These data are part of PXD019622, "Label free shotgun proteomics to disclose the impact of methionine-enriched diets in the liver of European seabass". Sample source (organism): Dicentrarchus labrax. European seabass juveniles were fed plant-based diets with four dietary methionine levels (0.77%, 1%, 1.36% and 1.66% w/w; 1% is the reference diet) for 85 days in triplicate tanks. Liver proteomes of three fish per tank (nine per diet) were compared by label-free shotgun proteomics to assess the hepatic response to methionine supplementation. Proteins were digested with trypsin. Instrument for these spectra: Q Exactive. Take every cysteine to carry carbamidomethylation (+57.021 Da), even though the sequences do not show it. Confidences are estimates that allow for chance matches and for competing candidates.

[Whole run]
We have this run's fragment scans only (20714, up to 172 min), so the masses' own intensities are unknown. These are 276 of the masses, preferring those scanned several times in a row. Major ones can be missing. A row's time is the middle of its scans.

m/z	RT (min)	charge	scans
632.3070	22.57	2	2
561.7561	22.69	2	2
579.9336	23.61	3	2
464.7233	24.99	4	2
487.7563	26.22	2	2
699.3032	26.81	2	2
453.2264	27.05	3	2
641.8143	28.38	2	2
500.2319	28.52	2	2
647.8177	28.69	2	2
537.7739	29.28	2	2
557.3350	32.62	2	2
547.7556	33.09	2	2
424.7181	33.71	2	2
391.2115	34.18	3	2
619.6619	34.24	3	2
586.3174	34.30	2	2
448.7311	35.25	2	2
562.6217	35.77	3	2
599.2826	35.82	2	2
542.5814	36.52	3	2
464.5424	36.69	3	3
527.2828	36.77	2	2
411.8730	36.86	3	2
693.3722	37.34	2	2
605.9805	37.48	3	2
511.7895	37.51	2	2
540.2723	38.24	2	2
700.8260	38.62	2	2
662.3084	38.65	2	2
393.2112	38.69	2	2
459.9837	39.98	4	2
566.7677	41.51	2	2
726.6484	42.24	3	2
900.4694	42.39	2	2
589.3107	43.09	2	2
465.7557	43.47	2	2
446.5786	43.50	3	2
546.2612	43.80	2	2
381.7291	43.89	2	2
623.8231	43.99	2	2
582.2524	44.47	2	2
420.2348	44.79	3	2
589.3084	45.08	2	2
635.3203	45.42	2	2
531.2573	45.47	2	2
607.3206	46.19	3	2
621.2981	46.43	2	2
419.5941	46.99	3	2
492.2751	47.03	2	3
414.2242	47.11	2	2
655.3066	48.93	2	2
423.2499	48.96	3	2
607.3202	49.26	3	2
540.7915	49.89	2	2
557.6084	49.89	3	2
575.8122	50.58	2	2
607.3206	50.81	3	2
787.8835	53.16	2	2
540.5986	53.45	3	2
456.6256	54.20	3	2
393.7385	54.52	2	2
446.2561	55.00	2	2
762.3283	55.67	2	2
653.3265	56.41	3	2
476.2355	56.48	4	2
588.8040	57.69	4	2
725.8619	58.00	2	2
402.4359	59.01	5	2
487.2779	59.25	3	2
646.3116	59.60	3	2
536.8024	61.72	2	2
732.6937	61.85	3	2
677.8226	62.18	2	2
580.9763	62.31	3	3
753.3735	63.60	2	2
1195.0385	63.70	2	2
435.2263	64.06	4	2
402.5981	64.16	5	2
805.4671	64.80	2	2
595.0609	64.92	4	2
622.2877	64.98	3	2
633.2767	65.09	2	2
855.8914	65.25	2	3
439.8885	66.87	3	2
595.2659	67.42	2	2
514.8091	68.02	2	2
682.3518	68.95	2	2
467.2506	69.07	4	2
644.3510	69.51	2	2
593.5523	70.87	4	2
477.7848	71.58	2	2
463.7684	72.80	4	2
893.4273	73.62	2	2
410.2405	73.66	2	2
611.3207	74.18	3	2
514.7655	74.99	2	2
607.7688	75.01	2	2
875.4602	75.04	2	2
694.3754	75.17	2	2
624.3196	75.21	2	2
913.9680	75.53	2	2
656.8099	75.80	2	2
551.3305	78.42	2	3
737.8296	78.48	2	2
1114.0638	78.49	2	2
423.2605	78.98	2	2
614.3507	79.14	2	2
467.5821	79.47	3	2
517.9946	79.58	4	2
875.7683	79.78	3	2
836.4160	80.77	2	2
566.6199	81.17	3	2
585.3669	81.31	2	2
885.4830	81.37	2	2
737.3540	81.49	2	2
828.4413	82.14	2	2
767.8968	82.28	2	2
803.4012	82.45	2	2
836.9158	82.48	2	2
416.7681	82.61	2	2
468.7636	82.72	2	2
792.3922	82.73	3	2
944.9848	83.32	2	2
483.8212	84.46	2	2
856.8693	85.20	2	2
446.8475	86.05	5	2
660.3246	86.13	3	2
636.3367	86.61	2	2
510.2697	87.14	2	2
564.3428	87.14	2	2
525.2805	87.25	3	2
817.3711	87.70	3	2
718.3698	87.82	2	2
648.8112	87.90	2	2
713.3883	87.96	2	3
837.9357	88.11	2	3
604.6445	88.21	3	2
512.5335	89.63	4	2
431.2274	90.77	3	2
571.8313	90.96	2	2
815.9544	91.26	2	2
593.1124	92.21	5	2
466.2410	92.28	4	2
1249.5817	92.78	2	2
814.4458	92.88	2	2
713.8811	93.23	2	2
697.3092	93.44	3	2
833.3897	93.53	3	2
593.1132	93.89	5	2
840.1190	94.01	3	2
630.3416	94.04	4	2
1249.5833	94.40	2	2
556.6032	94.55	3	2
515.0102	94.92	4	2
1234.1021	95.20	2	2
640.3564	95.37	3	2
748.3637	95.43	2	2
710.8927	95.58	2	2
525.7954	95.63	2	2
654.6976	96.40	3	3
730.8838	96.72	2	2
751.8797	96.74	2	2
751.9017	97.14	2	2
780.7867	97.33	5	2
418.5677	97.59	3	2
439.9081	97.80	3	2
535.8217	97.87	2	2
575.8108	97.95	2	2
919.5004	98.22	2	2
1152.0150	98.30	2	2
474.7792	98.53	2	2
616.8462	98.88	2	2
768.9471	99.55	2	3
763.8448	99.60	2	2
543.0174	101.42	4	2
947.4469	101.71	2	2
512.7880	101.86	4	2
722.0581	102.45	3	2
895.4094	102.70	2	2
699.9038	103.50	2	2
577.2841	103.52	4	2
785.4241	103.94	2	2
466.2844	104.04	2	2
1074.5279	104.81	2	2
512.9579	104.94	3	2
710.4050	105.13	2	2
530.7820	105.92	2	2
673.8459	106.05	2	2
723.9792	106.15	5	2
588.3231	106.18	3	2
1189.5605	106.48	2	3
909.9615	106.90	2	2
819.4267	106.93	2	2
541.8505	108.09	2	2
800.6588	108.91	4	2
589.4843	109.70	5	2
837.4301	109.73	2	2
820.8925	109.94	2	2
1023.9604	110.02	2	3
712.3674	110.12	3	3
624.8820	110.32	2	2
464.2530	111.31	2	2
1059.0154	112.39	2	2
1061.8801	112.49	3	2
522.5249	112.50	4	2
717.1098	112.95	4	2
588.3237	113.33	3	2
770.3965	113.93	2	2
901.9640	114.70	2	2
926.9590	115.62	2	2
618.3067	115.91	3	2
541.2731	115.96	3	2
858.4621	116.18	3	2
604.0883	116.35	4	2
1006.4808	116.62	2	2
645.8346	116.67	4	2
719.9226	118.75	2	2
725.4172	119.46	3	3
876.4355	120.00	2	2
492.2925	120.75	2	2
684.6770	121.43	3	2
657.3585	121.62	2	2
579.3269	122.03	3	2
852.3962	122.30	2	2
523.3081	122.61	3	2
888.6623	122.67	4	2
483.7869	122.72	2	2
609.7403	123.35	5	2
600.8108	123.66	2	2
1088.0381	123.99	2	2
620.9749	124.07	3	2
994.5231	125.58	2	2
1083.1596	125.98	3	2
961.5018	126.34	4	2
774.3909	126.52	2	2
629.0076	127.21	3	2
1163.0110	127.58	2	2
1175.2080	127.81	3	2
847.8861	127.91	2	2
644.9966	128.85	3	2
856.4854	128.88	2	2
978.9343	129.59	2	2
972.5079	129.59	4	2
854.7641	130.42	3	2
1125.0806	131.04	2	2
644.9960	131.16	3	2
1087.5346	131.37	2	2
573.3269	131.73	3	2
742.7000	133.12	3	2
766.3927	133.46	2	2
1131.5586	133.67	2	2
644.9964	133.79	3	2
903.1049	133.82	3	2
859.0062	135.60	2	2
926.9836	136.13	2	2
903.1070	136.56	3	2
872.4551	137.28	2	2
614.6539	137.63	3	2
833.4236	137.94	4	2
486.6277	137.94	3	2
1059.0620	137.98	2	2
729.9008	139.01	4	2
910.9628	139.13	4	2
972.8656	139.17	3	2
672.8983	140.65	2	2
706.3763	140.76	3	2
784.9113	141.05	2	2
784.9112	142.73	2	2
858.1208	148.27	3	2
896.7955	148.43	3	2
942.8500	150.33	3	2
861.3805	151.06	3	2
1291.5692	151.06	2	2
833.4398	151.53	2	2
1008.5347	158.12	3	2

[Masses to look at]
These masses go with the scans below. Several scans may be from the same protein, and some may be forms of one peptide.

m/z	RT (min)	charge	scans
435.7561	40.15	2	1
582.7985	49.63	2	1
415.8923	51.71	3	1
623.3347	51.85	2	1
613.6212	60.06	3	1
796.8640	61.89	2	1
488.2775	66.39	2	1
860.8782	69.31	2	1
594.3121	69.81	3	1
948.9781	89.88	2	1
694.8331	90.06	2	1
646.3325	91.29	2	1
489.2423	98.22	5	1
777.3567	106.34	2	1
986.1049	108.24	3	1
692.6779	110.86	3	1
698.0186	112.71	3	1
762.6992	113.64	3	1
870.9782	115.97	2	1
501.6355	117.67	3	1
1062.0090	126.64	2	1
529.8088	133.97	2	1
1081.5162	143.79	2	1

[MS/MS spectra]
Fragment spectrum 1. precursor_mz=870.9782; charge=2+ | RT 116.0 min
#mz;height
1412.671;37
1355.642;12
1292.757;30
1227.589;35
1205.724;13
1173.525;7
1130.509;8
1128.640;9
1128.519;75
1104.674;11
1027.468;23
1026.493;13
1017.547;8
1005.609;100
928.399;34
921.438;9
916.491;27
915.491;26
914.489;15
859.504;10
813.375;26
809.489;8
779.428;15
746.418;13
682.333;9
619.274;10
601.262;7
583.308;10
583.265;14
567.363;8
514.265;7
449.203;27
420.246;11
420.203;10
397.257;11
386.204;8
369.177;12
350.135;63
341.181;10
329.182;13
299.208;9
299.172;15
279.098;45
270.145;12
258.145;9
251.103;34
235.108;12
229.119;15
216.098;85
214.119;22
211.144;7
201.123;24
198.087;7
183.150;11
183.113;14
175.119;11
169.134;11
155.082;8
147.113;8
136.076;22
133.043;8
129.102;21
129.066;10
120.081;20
Likeliest peptide: DYAVSTVPVLEGLHLK
Probability: 0.99
Competing matches: none
Fragment matches: 1005.609 (y9); 350.135 (b3); 279.098 (b2); 251.103 (a2); 1292.757 (y12); 449.203 (b4); 136.076 (Y immonium); 129.102 (y1-H2O); 1205.724 (y11); 1104.674 (y10); 397.257 (y3); 619.274 (b6-H2O); 258.145 (int. AVS); 809.489 (y7); 567.363 (y5); 147.113 (y1)
Likely also present: TNIGQVTVDMVYGGMR (2+), giving 175.119 (y1); 216.098 (b2); 329.182 (b3); 386.204 (b4); 420.203 (y4); 514.265 (b5); 583.265 (y5); 682.333 (y6); 813.375 (y7); 928.399 (y8); 1027.468 (y9); 1128.519 (y10); 1227.589 (y11); 1355.642 (y12); 1412.671 (y13)

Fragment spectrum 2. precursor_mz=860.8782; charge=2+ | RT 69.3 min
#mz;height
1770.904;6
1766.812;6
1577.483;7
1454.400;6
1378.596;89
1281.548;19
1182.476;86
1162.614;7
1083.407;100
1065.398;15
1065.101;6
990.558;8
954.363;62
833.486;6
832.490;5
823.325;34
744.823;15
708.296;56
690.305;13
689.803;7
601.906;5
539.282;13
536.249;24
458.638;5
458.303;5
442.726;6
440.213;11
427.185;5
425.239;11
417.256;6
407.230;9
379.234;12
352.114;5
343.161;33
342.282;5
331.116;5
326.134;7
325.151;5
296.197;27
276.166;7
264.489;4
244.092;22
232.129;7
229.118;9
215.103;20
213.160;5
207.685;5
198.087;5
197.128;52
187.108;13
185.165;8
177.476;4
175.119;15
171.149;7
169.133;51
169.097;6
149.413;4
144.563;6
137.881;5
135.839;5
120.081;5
Likeliest peptide: VDQPVVEMDGDEMTR
Probability: 0.99
Competing matches: none
Fragment matches: 1083.407 (y9); 1378.596 (y12); 1182.476 (y10); 954.363 (y8); 708.296 (y6); 197.128 (int. PV); 169.133 (int. PV-CO); 823.325 (y7); 343.161 (b3); 296.197 (int. PVV); 536.249 (y4); 244.092 (int. DQ); 215.103 (b2); 1281.548 (y11); 744.823 (y13-H2O 2+); 1065.398 (y9-H2O); 175.119 (y1); 187.108 (a2); 539.282 (b5); 425.239 (int. PVVE); 440.213 (b4); 229.118 (int. VE); 689.803 (y12 2+); 276.166 (y2); 326.134 (b3-NH3); 325.151 (b3-H2O)

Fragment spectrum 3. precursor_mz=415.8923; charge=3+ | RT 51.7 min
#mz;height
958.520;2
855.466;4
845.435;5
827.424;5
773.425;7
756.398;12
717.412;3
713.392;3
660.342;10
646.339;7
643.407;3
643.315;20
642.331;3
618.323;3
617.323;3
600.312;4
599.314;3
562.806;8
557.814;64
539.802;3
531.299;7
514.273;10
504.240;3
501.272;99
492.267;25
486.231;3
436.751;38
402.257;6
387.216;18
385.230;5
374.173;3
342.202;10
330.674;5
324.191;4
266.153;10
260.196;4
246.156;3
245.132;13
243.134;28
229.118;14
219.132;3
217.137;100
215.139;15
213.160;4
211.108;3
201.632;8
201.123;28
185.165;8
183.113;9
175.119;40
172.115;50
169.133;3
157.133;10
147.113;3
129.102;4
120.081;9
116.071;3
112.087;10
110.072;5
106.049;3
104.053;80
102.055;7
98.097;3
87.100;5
Likeliest peptide: MLEVIEEARR
Probability: 0.99
Competing matches: none
Fragment matches: 217.137 (a2); 501.272 (y8 2+); 104.053 (M immonium); 557.814 (y9 2+); 175.119 (y1); 436.751 (y7 2+); 201.123 (int. EV-CO); 243.134 (int. LE); 492.267 (y8-H2O 2+); 643.315 (y5-NH3); 387.216 (y6 2+); 215.139 (int. LE-CO); 229.118 (int. EV); 245.132 (b2); 756.398 (y6-NH3); 266.153 (y4 2+); 660.342 (y5); 112.087 (R-NH3 immonium); 342.202 (int. LEV); 514.273 (y4-NH3); 201.632 (y3 2+); 185.165 (int. VI-CO); 773.425 (y6); 102.055 (E immonium); 531.299 (y4); 402.257 (y3); 330.674 (y5 2+); 385.230 (y3-NH3); 855.466 (y7-NH3); 213.160 (int. VI); 324.191 (int. LEV-H2O); 211.108 (int. EV-H2O); 486.231 (int. EEAR); 642.331 (y5-H2O); 374.173 (b3)

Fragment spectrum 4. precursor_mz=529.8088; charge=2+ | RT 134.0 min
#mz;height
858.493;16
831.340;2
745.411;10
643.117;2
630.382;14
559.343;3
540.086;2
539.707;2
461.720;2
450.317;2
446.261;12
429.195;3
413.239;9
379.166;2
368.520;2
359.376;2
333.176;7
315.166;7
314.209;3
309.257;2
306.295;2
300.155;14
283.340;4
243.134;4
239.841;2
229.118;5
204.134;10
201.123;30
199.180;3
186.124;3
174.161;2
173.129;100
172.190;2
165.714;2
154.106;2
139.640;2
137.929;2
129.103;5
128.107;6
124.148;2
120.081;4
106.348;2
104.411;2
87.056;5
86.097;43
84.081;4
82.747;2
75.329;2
Likeliest peptide: SILDALLEGK
Probability: 0.99
Competing matches: none
Fragment matches: 173.129 (a2); 86.097 (L/I immonium); 201.123 (b2); 858.493 (y8); 630.382 (y6); 300.155 (int. LDA); 446.261 (y4); 745.411 (y7); 204.134 (y2); 413.239 (int. ILDA); 333.176 (y3); 315.166 (y3-H2O); 229.118 (int. LD); 129.103 (y1-H2O); 84.081 (K-NH3 immonium); 243.134 (int. LE); 559.343 (y5); 314.209 (b3); 186.124 (y2-H2O)

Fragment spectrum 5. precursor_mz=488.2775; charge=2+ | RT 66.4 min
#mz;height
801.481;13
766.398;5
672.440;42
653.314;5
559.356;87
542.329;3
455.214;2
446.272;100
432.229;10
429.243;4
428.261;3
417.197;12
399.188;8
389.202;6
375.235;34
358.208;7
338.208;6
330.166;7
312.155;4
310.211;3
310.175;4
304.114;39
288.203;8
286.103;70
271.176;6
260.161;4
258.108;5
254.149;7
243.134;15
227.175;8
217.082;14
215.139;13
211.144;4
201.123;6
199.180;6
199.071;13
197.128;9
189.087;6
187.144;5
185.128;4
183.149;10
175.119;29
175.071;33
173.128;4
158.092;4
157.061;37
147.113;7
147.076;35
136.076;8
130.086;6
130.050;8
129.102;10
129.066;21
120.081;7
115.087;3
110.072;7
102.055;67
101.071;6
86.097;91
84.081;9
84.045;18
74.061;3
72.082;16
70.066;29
Likeliest peptide: SSELLASLR
Probability: 0.99
Competing matches: none
Fragment matches: 446.272 (y4); 86.097 (L/I immonium); 559.356 (y5); 286.103 (b3-H2O); 102.055 (E immonium); 672.440 (y6); 304.114 (b3); 157.061 (b2-H2O); 147.076 (a2); 375.235 (y3); 175.071 (b2); 175.119 (y1); 84.045 (E-H2O immonium); 243.134 (int. EL); 217.082 (int. SE); 215.139 (int. EL-CO); 801.481 (y7); 199.071 (int. SE-H2O); 417.197 (b4); 399.188 (b4-H2O); 227.175 (int. LL); 288.203 (y2); 358.208 (y3-NH3); 330.166 (int. SEL); 201.123 (int. SL); 271.176 (y2-NH3); 199.180 (int. LL-CO); 189.087 (int. SE-CO); 389.202 (a4); 173.128 (int. SL-CO); 158.092 (y1-NH3); 185.128 (int. LA); 429.243 (y4-NH3); 312.155 (int. SEL-H2O); 428.261 (y4-H2O); 542.329 (y5-NH3)

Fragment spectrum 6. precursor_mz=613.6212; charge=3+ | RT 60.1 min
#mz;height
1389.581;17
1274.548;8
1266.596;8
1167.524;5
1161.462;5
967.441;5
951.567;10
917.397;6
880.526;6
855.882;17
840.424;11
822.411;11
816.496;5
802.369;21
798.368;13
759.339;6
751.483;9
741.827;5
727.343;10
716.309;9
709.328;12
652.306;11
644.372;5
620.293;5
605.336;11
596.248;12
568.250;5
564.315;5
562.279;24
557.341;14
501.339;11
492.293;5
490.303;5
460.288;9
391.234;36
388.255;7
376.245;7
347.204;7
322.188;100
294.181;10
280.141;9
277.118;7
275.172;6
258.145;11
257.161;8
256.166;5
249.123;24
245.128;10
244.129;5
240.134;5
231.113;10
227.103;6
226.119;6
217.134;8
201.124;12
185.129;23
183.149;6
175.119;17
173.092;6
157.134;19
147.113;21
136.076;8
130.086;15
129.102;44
Likeliest peptide: KDLEDDIRSDTGGDFR
Probability: 0.90
Competing matches: none
Fragment matches: 322.188 (y2); 562.279 (y10 2+); 175.119 (y1); 855.882 (y15 2+); 798.368 (y14 2+); 652.306 (y6); 716.309 (b6); 226.119 (b2-H2O); 227.103 (b2-NH3); 759.339 (b14 2+); 741.827 (y13 2+); 244.129 (b2)

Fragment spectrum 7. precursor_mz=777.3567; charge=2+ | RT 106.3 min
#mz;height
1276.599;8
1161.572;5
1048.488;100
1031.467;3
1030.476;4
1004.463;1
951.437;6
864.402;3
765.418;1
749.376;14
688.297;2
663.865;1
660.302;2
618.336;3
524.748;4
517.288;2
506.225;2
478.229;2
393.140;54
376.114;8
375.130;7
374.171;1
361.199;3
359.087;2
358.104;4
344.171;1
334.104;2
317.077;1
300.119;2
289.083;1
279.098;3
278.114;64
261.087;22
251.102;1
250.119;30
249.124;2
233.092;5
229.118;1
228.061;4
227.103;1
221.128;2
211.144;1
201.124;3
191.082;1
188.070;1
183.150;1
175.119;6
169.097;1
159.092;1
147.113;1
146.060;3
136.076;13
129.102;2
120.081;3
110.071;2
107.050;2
Likeliest peptide: NYDIPSDMTGVWR
Probability: 0.99
Competing matches: none
Fragment matches: 1048.488 (y9); 278.114 (b2); 393.140 (b3); 250.119 (a2); 261.087 (b2-NH3); 749.376 (y6); 136.076 (Y immonium); 376.114 (b3-NH3); 1276.599 (y11); 375.130 (b3-H2O); 175.119 (y1); 951.437 (y8); 1161.572 (y10); 524.748 (y9 2+); 1030.476 (y9-H2O); 279.098 (int. YD); 361.199 (y2); 618.336 (y5); 1031.467 (y9-NH3); 201.124 (int. DI-CO); 864.402 (y7); 300.119 (int. PSD); 517.288 (y4); 478.229 (a4); 506.225 (b4); 344.171 (y2-NH3); 159.092 (W immonium); 211.144 (int. IP); 251.102 (int. YD-CO); 183.150 (int. IP-CO); 229.118 (int. DI)

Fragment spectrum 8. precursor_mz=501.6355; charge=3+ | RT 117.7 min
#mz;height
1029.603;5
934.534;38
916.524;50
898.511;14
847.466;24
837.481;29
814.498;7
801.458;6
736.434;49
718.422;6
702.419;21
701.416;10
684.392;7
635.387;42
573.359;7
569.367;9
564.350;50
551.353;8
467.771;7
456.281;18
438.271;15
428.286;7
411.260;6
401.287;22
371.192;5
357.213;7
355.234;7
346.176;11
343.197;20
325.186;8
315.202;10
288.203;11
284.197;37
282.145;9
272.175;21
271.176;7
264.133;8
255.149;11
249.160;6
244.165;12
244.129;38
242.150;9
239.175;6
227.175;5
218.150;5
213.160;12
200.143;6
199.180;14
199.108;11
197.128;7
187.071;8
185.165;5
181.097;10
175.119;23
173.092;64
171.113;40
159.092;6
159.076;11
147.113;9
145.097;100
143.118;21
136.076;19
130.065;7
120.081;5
Likeliest peptide: TAAVLLPTTAYILR
Probability: 0.99
Competing matches: none
Fragment matches: 145.097 (a2); 173.092 (b2); 916.524 (y8-H2O); 564.350 (y4); 736.434 (y6); 635.387 (y5); 171.113 (int. AV); 244.129 (b3); 934.534 (y8); 284.197 (int. AVL); 837.481 (y7); 175.119 (y1); 401.287 (y3); 143.118 (int. AV-CO); 343.197 (b4); 136.076 (Y immonium); 456.281 (b5); 438.271 (b5-H2O); 199.180 (int. LL-CO); 213.160 (int. VL); 199.108 (int. PT); 288.203 (y2); 181.097 (int. PT-H2O); 315.202 (a4); 242.150 (int. AAV); 569.367 (b6); 551.353 (b6-H2O); 325.186 (b4-H2O); 467.771 (y8 2+); 428.286 (a5); 271.176 (y2-NH3); 355.234 (int. AAVL); 718.422 (y6-H2O); 1029.603 (y9-H2O); 227.175 (int. LL); 371.192 (int. PTTA); 185.165 (int. VL-CO)

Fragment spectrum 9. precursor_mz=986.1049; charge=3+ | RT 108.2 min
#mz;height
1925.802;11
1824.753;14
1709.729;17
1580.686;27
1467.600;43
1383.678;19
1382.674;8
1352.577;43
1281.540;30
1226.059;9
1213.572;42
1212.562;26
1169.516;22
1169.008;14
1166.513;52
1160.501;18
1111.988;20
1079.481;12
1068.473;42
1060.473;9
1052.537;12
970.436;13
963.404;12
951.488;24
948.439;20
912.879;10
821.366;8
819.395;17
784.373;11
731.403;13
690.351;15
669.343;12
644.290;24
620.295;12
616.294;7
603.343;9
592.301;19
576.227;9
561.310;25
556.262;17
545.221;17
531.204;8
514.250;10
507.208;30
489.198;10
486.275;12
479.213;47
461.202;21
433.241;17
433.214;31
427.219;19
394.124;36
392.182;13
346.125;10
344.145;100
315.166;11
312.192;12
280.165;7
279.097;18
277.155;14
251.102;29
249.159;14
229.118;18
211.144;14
Likeliest peptide: LDDYLNSPLTDEIDADSMEEEKGSNR
Probability: 0.99
Competing matches: none
Fragment matches: 344.145 (b3); 1166.513 (y10); 479.213 (a4); 1467.600 (y13); 1352.577 (y12); 1068.473 (y19 2+); 394.124 (int. DDY); 433.214 (y4); 507.208 (b4); 1281.540 (y11); 251.102 (int. DY-CO); 1580.686 (y14); 561.310 (y5); 1169.516 (y21 2+ isotope); 948.439 (y8); 1111.988 (y20 2+); 592.301 (a5); 427.219 (int. PLTD); 229.118 (b2); 279.097 (int. DY); 1160.501 (y21-NH3 2+); 556.262 (int. PLTDE); 1709.729 (y15); 819.395 (y7); 690.351 (y6); 1824.753 (y16); 277.155 (int. YL); 249.159 (int. YL-CO); 211.144 (int. PL); 1169.008 (y21 2+); 392.182 (int. DYL); 620.295 (b5); 669.343 (int. PLTDEI); 963.404 (y17 2+); 1079.481 (y9); 312.192 (int. PLT); 1925.802 (y17); 315.166 (int. LNS); 346.125 (int. TDE); 912.879 (y16 2+); 489.198 (b4-H2O); 821.366 (b7)

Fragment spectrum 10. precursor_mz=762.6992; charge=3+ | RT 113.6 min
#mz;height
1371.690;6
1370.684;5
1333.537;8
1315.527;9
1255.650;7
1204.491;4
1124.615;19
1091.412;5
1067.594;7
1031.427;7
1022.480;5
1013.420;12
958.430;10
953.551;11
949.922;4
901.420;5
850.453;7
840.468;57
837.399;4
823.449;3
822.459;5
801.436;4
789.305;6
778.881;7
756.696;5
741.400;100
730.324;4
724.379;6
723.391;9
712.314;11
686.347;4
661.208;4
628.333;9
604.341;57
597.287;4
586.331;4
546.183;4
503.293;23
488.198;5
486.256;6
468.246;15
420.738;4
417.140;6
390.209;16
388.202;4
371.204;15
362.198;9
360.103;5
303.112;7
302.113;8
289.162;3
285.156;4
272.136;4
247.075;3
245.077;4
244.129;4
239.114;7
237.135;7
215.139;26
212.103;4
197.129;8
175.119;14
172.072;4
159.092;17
Likeliest peptide: ELKDEDWDMGNIVHTLTNR
Probability: 0.99
Competing matches: none
Fragment matches: 741.400 (y6); 840.468 (y7); 604.341 (y5); 215.139 (a2); 503.293 (y4); 1124.615 (y10); 159.092 (W immonium); 390.209 (y3); 468.246 (b4-H2O); 371.204 (y6 2+); 175.119 (y1); 1013.420 (b8-H2O); 953.551 (y8); 712.314 (b6-H2O); 958.430 (y16 2+); 628.333 (y11 2+); 1315.527 (b11-H2O); 362.198 (y6-H2O 2+); 723.391 (y6-H2O); 1333.537 (b11); 302.113 (int. DW); 1067.594 (y9); 303.112 (int. MGN); 778.881 (y13 2+); 239.114 (int. HT); 1031.427 (b8); 1255.650 (y11); 237.135 (int. VH); 417.140 (int. DWD); 724.379 (y6-NH3); 486.256 (b4); 1371.690 (y12 isotope); 488.198 (int. KDED); 1022.480 (y17 2+); 756.696 (parent-H2O 3+); 360.103 (int. DED); 1370.684 (y12); 822.459 (y7-H2O); 730.324 (b6); 420.738 (y7 2+); 597.287 (b5-H2O); 949.922 (y16-NH3 2+); 285.156 (int. GNI); 586.331 (y5-H2O); 244.129 (int. KD); 245.077 (int. DE); 546.183 (int. DEDW); 272.136 (y2-NH3); 172.072 (int. GN); 289.162 (y2); 823.449 (y7-NH3); 247.075 (int. DM)

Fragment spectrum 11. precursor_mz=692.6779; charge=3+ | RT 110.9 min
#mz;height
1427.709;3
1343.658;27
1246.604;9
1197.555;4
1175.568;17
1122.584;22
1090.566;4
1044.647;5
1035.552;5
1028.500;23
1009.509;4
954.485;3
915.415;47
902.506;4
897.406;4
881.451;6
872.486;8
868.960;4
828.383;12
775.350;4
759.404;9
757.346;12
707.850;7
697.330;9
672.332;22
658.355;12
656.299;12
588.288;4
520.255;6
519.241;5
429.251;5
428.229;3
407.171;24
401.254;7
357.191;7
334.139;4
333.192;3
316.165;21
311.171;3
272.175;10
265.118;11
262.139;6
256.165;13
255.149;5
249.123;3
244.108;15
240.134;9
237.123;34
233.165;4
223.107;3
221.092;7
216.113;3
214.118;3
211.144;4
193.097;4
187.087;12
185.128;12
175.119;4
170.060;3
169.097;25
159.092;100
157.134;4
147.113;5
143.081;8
Likeliest peptide: YGWLAAAPAFISATHQEDK
Probability: 0.99
Competing matches: none
Fragment matches: 159.092 (W immonium); 915.415 (y8); 1343.658 (y12); 169.097 (int. AP); 407.171 (b3); 1028.500 (y9); 672.332 (y12 2+); 316.165 (int. PAF); 1175.568 (y10); 244.108 (int. GW); 256.165 (int. LAA); 828.383 (y7); 187.087 (y3-H2O 2+); 656.299 (y5); 757.346 (y6); 185.128 (int. LA); 1246.604 (y11); 240.134 (int. AAP); 143.081 (int. AA); 357.191 (int. GWL); 707.850 (y13 2+); 221.092 (b2); 520.255 (b4); 262.139 (y2); 429.251 (int. PAFI); 147.113 (y1); 519.241 (y4); 588.288 (y10 2+); 897.406 (y8-H2O); 193.097 (a2); 157.134 (int. LA-CO); 311.171 (int. AAAP); 428.229 (int. GWLA); 214.118 (int. AAA); 216.113 (int. GW-CO)

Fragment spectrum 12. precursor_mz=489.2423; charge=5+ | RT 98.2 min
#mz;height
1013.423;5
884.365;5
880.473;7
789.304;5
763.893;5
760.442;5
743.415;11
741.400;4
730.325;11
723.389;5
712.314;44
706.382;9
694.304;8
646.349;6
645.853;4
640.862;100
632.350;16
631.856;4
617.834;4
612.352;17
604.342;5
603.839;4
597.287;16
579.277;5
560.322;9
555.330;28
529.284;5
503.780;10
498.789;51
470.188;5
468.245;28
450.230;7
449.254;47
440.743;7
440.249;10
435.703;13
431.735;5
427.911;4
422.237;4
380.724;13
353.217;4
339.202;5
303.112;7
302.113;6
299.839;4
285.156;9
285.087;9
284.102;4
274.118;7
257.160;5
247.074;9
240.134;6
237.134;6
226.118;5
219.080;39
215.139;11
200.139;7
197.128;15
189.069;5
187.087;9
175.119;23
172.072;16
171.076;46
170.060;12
Against scan 10, the neutral mass is about 156.10 Da heavier. The peaks in common include that scan's b6 and y1. Shifted by that mass, divided by the ion's charge: scan 10's y5 to 760.442 (y6 here), y6 2+ to 449.254 (y7 2+ here), y7 2+ to 498.789 (y8 2+ here), y11 2+ to 706.382 (y12 2+ here).
Likeliest peptide: ELKDEDWDMGNIVHTLTNRR
Probability: 0.99
Competing matches: none
Fragment matches: 640.862 (y11 2+); 498.789 (y8 2+); 449.254 (y7 2+); 712.314 (b6-H2O); 219.080 (int. DM-CO); 468.245 (b4-H2O); 555.330 (y9 2+); 175.119 (y1); 612.352 (y10 2+); 597.287 (b5-H2O); 632.350 (y11-NH3 2+); 172.072 (int. GN); 380.724 (y6 2+); 730.325 (b6); 743.415 (y6-NH3); 215.139 (a2); 440.249 (y7-H2O 2+); 247.074 (int. DM); 285.156 (int. GNI); 706.382 (y12 2+); 440.743 (y7-NH3 2+); 880.473 (y7-NH3); 274.118 (int. DW-CO); 303.112 (int. MGN); 302.113 (int. DW); 237.134 (int. VH); 760.442 (y6); 1013.423 (b8-H2O); 763.893 (y13 2+); 189.069 (int. MG); 529.284 (y4-NH3); 604.342 (y10-NH3 2+ isotope); 299.839 (y7 3+); 631.856 (y11-H2O 2+); 603.839 (y10-NH3 2+); 353.217 (b3-H2O)

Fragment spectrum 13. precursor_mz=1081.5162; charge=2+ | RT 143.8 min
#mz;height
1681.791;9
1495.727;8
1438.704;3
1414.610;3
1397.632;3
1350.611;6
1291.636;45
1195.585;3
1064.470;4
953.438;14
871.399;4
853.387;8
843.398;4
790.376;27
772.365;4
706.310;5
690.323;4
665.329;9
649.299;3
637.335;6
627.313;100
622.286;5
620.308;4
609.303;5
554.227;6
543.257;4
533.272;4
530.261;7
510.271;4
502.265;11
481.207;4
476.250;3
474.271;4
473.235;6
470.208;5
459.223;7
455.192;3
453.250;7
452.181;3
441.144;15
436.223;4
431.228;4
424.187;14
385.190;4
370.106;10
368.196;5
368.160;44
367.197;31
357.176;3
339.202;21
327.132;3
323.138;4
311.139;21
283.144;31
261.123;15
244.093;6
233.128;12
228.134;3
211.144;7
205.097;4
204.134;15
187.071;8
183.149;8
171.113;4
Likeliest peptide: YFGLGEGFPLQYYPYYGK
Probability: 0.99
Competing matches: none
Fragment matches: 627.313 (y5); 1291.636 (y10); 368.160 (b3); 367.197 (y3); 283.144 (a2); 790.376 (y6); 311.139 (b2); 339.202 (int. PLQ); 261.123 (int. YP); 204.134 (y2); 424.187 (int. YYP); 953.438 (y7); 233.128 (int. YP-CO); 502.265 (int. PLQY); 665.329 (int. PLQYY); 1681.791 (y14); 1495.727 (y12); 853.387 (b8-H2O); 187.071 (int. GE); 183.149 (int. PL-CO); 530.261 (y4); 211.144 (int. PL); 244.093 (int. GEG); 1064.470 (y8-NH3); 843.398 (a8); 481.207 (int. PYYG); 205.097 (int. FG); 871.399 (b8); 171.113 (int. GL); 228.134 (int. GLG); 649.299 (b6-H2O); 357.176 (int. GLGE); 327.132 (int. YY); 1438.704 (y11); 455.192 (int. QYY)

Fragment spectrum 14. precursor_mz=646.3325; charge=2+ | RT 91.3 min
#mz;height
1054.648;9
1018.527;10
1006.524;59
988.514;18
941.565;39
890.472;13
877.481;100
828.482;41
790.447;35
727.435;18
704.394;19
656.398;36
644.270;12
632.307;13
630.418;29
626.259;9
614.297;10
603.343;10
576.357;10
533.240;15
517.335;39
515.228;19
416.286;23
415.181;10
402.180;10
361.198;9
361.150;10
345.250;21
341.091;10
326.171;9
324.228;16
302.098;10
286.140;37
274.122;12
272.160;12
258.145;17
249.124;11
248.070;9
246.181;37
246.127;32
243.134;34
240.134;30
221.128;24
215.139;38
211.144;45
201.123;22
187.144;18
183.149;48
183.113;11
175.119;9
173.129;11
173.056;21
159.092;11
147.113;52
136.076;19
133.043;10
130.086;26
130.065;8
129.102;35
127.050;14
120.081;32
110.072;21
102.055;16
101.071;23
Likeliest peptide: GDIESCLTAVVK
Probability: 0.99
Competing matches: none
Fragment matches: 877.481 (y8); 1006.524 (y9); 147.113 (y1); 517.335 (y5); 286.140 (b3); 246.181 (y2); 129.102 (y1-H2O); 790.447 (y7); 630.418 (y6); 130.086 (y1-NH3); 416.286 (y4); 173.056 (b2); 345.250 (y3); 988.514 (y9-H2O); 258.145 (a3); 102.055 (E immonium); 272.160 (int. TAV); 133.043 (C(cam) immonium); 415.181 (b4)

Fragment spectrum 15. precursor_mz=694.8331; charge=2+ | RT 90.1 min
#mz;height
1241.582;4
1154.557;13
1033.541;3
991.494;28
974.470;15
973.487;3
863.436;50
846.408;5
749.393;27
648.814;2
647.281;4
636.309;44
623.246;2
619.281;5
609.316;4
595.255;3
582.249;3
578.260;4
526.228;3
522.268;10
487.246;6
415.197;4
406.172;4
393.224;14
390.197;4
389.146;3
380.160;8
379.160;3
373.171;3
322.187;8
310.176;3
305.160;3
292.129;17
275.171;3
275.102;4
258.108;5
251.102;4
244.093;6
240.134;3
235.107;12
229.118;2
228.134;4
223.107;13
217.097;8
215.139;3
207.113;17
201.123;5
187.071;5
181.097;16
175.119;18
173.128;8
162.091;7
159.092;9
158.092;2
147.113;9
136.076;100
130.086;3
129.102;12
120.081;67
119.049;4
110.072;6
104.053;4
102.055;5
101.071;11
Likeliest peptide: FSYQNLNEAFR
Probability: 0.99
Competing matches: none
Fragment matches: 136.076 (Y immonium); 120.081 (F immonium); 863.436 (y7); 636.309 (y5); 991.494 (y8); 749.393 (y6); 175.119 (y1); 207.113 (a2); 292.129 (int. YQ); 974.470 (y8-NH3); 393.224 (y3); 223.107 (int. SY-CO); 1154.557 (y9); 235.107 (b2); 101.071 (Q immonium); 522.268 (y4); 380.160 (b3-H2O); 217.097 (b2-H2O); 322.187 (y2); 244.093 (int. NE); 487.246 (y8-H2O 2+); 619.281 (y5-NH3); 846.408 (y7-NH3); 102.055 (E immonium); 406.172 (int. YQN); 1241.582 (y10); 251.102 (int. SY); 228.134 (int. NL); 526.228 (b4); 973.487 (y8-H2O); 379.160 (int. SYQ); 305.160 (y2-NH3); 158.092 (y1-NH3); 623.246 (b5-NH3)

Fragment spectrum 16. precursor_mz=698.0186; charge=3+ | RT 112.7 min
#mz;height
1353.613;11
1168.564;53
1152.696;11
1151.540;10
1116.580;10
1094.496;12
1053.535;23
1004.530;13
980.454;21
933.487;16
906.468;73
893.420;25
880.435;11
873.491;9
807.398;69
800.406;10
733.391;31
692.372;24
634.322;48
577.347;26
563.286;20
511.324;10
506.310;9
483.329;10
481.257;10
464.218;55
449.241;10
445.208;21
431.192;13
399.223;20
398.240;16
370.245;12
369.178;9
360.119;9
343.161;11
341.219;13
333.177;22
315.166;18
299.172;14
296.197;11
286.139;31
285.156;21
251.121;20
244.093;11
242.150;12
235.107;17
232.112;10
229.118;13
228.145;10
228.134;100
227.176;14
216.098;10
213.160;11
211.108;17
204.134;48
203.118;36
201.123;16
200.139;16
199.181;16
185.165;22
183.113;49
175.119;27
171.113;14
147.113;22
Likeliest peptide: GAVIGIDLGTTNSCVAVMEGK
Probability: 0.99
Competing matches: none
Fragment matches: 228.134 (b3); 464.218 (y4); 634.322 (y6); 204.134 (y2); 286.139 (int. GID); 733.391 (y7); 893.420 (y8); 333.177 (y3); 147.113 (y1); 980.454 (y9); 399.223 (int. IGID); 563.286 (y5); 315.166 (y3-H2O); 200.139 (a3); 398.240 (b5); 431.192 (int. AVME); 341.219 (b4); 1094.496 (y10); 370.245 (a5); 1353.613 (y13); 483.329 (a6); 511.324 (b6)

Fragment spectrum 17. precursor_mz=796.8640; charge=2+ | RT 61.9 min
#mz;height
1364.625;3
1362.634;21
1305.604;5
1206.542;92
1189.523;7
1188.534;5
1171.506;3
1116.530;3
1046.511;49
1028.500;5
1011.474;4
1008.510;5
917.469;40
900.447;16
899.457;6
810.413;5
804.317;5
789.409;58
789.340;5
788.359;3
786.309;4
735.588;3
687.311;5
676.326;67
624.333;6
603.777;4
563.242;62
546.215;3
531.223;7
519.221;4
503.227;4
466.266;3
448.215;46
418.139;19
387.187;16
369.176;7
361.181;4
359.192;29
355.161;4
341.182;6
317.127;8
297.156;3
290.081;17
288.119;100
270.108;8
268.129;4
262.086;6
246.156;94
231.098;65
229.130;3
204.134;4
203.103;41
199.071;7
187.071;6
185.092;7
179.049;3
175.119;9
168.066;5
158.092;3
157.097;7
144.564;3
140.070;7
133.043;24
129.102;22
Likeliest peptide: TEGVCEQLIDSDAR
Probability: 0.99
Competing matches: none
Fragment matches: 288.119 (b3); 246.156 (y2); 1206.542 (y10); 676.326 (y6); 231.098 (b2); 563.242 (y5); 789.409 (y7); 1046.511 (y9); 448.215 (y4); 203.103 (a2); 917.469 (y8); 359.192 (a4); 133.043 (C(cam) immonium); 129.102 (int. GV-CO); 1362.634 (y12); 418.139 (int. CEQ); 290.081 (int. CE); 900.447 (y8-NH3); 387.187 (b4); 175.119 (y1); 270.108 (b3-H2O); 317.127 (int. GVC); 531.223 (int. CEQL); 369.176 (b4-H2O); 157.097 (int. GV); 1189.523 (y10-NH3); 899.457 (y8-H2O); 262.086 (int. CE-CO); 187.071 (int. EG); 1028.500 (y9-H2O); 1305.604 (y11); 804.317 (b7); 1188.534 (y10-H2O); 786.309 (b7-H2O); 603.777 (y10 2+); 361.181 (y3); 788.359 (parent-NH3 2+); 229.130 (y2-NH3); 546.215 (y5-NH3); 158.092 (y1-NH3)

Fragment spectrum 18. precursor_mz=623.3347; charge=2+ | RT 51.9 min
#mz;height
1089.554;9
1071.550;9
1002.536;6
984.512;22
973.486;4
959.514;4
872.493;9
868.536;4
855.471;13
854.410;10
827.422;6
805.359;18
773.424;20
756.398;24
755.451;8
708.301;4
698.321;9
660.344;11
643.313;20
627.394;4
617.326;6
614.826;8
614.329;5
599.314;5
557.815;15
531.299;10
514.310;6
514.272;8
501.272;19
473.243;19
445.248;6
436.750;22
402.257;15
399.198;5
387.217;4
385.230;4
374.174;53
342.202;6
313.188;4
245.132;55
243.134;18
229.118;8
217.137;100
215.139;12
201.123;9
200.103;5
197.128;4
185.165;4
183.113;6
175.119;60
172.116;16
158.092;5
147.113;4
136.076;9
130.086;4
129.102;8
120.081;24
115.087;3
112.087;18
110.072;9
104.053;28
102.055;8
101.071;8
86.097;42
Same neutral mass as scan 3, in a different charge state and at about the same time. Recurring here: that scan's y3, y4, y5, y6, y6 2+, y7 2+, y8 2+ and y9 2+.
Likeliest peptide: MLEVIEEARR
Probability: 0.99
Competing matches: none
Fragment matches: 217.137 (a2); 175.119 (y1); 245.132 (b2); 374.174 (b3); 86.097 (L/I immonium); 104.053 (M immonium); 756.398 (y6-NH3); 436.750 (y7 2+); 984.512 (y8-NH3); 643.313 (y5-NH3); 773.424 (y6); 501.272 (y8 2+); 473.243 (b4); 243.134 (int. LE); 112.087 (R-NH3 immonium); 402.257 (y3); 557.815 (y9 2+); 855.471 (y7-NH3); 215.139 (int. LE-CO); 660.344 (y5); 531.299 (y4); 201.123 (int. EV-CO); 872.493 (y7); 1071.550 (b9); 514.272 (y4-NH3); 614.826 (parent-NH3 2+); 102.055 (E immonium); 229.118 (int. EV); 445.248 (a4); 342.202 (int. LEV); 614.329 (parent-H2O 2+); 158.092 (y1-NH3); 387.217 (y6 2+); 385.230 (y3-NH3)

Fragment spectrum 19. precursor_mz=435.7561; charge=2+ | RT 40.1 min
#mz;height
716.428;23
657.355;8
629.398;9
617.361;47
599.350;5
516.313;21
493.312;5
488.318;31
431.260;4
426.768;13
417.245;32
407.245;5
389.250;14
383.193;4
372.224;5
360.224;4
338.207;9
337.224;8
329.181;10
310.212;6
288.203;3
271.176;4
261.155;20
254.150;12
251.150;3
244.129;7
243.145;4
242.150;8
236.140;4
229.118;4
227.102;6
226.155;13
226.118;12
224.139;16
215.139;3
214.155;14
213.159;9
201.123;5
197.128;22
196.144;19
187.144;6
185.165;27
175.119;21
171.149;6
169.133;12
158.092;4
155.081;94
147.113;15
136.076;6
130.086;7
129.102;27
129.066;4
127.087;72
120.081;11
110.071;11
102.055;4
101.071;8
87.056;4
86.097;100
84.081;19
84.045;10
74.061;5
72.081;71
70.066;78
Likeliest peptide: GPVEVTIR
Probability: 0.99
Competing matches: none
Fragment matches: 86.097 (L/I immonium); 155.081 (b2); 70.066 (P immonium); 127.087 (a2); 72.081 (V immonium); 617.361 (y5); 488.318 (y4); 716.428 (y6); 197.128 (int. PV); 175.119 (y1); 389.250 (y3); 226.155 (a3); 254.150 (b3); 169.133 (int. PV-CO); 84.045 (E-H2O immonium); 187.144 (int. TI-CO); 201.123 (int. VT); 407.245 (y7 2+); 74.061 (T immonium); 372.224 (y3-NH3); 599.350 (y5-H2O); 229.118 (int. VE); 236.140 (b3-H2O); 271.176 (y2-NH3); 158.092 (y1-NH3); 102.055 (E immonium); 383.193 (b4); 288.203 (y2); 215.139 (int. TI)
Likely also present: QLIVGVNK (2+), giving 147.113 (y1); 242.150 (b2); 261.155 (y2); 360.224 (y3); 417.245 (y4); 516.313 (y5); 629.398 (y6)

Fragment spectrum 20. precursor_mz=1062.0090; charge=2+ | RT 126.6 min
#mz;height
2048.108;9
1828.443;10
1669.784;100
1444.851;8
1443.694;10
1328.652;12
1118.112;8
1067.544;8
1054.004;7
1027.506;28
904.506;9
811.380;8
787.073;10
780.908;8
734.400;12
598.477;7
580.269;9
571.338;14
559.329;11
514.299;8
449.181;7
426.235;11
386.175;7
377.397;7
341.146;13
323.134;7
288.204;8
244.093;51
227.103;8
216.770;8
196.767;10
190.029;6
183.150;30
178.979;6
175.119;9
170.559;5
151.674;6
Likeliest peptide: ENPIPEDSSSYGIYPWLR
Probability: 0.99
Competing matches: none
Fragment matches: 1669.784 (y14); 244.093 (b2); 571.338 (y4); 341.146 (b3); 734.400 (y5); 1443.694 (y12); 904.506 (y7); 175.119 (y1); 288.204 (y2); 227.103 (int. PE); 323.134 (b3-H2O)

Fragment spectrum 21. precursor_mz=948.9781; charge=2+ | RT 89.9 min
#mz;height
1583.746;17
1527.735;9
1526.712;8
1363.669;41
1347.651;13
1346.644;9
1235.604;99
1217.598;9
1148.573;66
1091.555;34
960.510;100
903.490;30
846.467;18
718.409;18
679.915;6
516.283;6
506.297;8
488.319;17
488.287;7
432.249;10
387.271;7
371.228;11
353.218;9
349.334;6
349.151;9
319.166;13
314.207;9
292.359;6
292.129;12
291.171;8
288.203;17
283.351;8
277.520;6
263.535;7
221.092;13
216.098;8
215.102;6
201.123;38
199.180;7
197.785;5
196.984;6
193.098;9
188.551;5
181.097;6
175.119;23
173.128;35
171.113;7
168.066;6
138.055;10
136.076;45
Likeliest peptide: SLLGYQSGMGGGATETVIR
Probability: 0.99
Competing matches: none
Fragment matches: 960.510 (y10); 1235.604 (y13); 1148.573 (y12); 136.076 (Y immonium); 1363.669 (y14); 201.123 (b2); 173.128 (a2); 1091.555 (y11); 903.490 (y9); 175.119 (y1); 846.467 (y8); 718.409 (y6); 488.319 (y4); 1583.746 (y16); 288.203 (y2); 221.092 (int. GY); 1347.651 (y14-NH3 isotope); 292.129 (int. YQ); 371.228 (b4); 193.098 (int. GY-CO); 349.151 (int. GYQ); 353.218 (b4-H2O); 1217.598 (y13-H2O); 314.207 (b3); 1346.644 (y14-NH3); 216.098 (int. QS); 387.271 (y3); 171.113 (int. LG); 516.283 (b5-H2O)

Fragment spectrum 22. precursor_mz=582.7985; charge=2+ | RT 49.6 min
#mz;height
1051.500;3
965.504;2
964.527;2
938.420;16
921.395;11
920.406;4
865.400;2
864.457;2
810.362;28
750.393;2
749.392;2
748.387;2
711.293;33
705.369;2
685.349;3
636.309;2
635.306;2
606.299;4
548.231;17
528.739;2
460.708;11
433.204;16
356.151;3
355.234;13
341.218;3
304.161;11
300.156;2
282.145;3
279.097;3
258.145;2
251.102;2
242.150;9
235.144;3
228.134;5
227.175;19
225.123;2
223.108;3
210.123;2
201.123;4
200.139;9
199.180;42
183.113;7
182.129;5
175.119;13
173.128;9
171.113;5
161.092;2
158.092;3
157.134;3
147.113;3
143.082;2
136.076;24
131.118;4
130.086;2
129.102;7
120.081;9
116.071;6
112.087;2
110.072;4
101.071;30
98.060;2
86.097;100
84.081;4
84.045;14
Likeliest peptide: ILQVYDEER
Probability: 0.99
Competing matches: none
Fragment matches: 86.097 (L/I immonium); 199.180 (a2); 711.293 (y5); 101.071 (Q immonium); 810.362 (y6); 136.076 (Y immonium); 227.175 (b2); 548.231 (y4); 433.204 (y3); 938.420 (y7); 84.045 (E-H2O immonium); 355.234 (b3); 175.119 (y1); 460.708 (y7-H2O 2+); 921.395 (y7-NH3); 304.161 (y2); 242.150 (int. LQ); 200.139 (int. QV-CO); 228.134 (int. QV); 920.406 (y7-H2O); 356.151 (y5 2+); 158.092 (y1-NH3); 279.097 (int. YD); 1051.500 (y8); 341.218 (int. LQV); 251.102 (int. YD-CO); 112.087 (R-NH3 immonium)

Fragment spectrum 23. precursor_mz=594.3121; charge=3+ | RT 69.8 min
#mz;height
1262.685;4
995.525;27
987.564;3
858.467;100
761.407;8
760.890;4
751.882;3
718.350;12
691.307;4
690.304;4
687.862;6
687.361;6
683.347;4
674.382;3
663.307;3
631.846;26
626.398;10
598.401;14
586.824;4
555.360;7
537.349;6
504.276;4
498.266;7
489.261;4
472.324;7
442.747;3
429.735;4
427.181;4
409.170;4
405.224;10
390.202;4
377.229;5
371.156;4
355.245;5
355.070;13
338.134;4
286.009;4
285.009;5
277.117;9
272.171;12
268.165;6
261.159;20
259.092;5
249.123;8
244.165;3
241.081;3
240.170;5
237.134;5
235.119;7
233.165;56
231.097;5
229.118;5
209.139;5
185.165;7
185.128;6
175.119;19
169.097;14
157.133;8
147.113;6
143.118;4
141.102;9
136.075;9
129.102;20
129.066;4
Likeliest peptide: LFEEPAVHPSAVISER
Probability: 0.99
Competing matches: none
Fragment matches: 858.467 (y8); 233.165 (a2); 995.525 (y9); 631.846 (y12 2+); 261.159 (b2); 175.119 (y1); 169.097 (int. PA); 405.224 (int. PAVH); 141.102 (int. PA-CO); 277.117 (int. FE); 761.407 (y7); 249.123 (int. FE-CO); 235.119 (int. HP); 498.266 (y9 2+); 687.862 (y13-H2O 2+ isotope); 268.165 (int. PAV); 687.361 (y13-H2O 2+); 259.092 (int. EE); 237.134 (int. VH); 231.097 (int. EE-CO); 209.139 (int. VH-CO); 489.261 (y9-H2O 2+); 760.890 (y14 2+); 429.735 (y8 2+); 504.276 (y4); 427.181 (int. EEPA); 390.202 (b3); 1262.685 (y12); 751.882 (y14-H2O 2+); 241.081 (int. EE-H2O); 674.382 (y6)

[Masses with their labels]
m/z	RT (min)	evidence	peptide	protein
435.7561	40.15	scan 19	GPVEVTIR	GMPR
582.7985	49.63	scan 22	ILQVYDEER	Sodium/potassium-transporting ATPase subunit beta (A0A8P4KIY0)
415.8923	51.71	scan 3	MLEVIEEARR	amdhd1
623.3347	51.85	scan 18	MLEVIEEARR	amdhd1
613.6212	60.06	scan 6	KDLEDDIRSDTGGDFR	anxa1a
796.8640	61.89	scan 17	TEGVCEQLIDSDAR	anxa1a
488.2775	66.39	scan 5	SSELLASLR	amdhd1
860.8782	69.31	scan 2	VDQPVVEMDGDEMTR	Isocitrate dehydrogenase [NADP] (A0A8P4KP57)
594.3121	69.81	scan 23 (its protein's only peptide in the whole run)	LFEEPAVHPSAVISER	eif2b3 (rests on one peptide)
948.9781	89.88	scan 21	SLLGYQSGMGGGATETVIR	Cytochrome P450, family 20, subfamily A, polypeptide 1 (A0A8C4DV92)
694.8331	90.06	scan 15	FSYQNLNEAFR	Phospholysine phosphohistidine inorganic pyrophosphate phosphatase (A0A8P4G1F3)
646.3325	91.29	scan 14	GDIESCLTAVVK	anxa1a
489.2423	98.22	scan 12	ELKDEDWDMGNIVHTLTNRR	gbe1b
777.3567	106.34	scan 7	NYDIPSDMTGVWR	clic5b
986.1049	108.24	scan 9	LDDYLNSPLTDEIDADSMEEEKGSNR	clic5b
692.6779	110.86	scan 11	YGWLAAAPAFISATHQEDK	gbe1b
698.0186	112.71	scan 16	GAVIGIDLGTTNSCVAVMEGK	hspa9
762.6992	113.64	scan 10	ELKDEDWDMGNIVHTLTNR	gbe1b
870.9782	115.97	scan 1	DYAVSTVPVLEGLHLK	ddah1
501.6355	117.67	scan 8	TAAVLLPTTAYILR	amdhd1
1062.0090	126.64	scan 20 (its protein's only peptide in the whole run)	ENPIPEDSSSYGIYPWLR	PHEX (rests on one peptide)
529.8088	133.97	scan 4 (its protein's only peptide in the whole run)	SILDALLEGK	Microtubule-associated protein 1S (A0A8P4KI07) (rests on one peptide)
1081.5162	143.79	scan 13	YFGLGEGFPLQYYPYYGK	Sodium/potassium-transporting ATPase subunit beta (A0A8P4KIY0)

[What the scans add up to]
- Scans 3, 5, 8 and 18: 3 peptides of Probable imidazolonepropionase (amdhd1, A0A8P4KDE5). These scans cover residues 131-139, 169-178 and 300-313 of its 432 residues.
- Scans 6, 14 and 17: 3 peptides of Annexin (anxa1a, A0A8C4DW00). These scans cover residues 161-176, 188-201 and 255-266 of its 344 residues.
- Scans 7 and 9: 2 peptides of Chloride intracellular channel protein (clic5b, A0A8P4KMX3). These scans cover residues 322-347 and 378-390 of its 424 residues.
- Scans 10, 11 and 12: 3 peptides of 1,4-alpha-glucan branching enzyme (gbe1b, A0A8C4IFB1). These scans cover residues 434-453 and 579-597 of its 689 residues.
- Scans 13 and 22: 2 peptides of Sodium/potassium-transporting ATPase subunit beta (A0A8P4KIY0). These scans cover residues 107-115 and 229-246 of its 299 residues.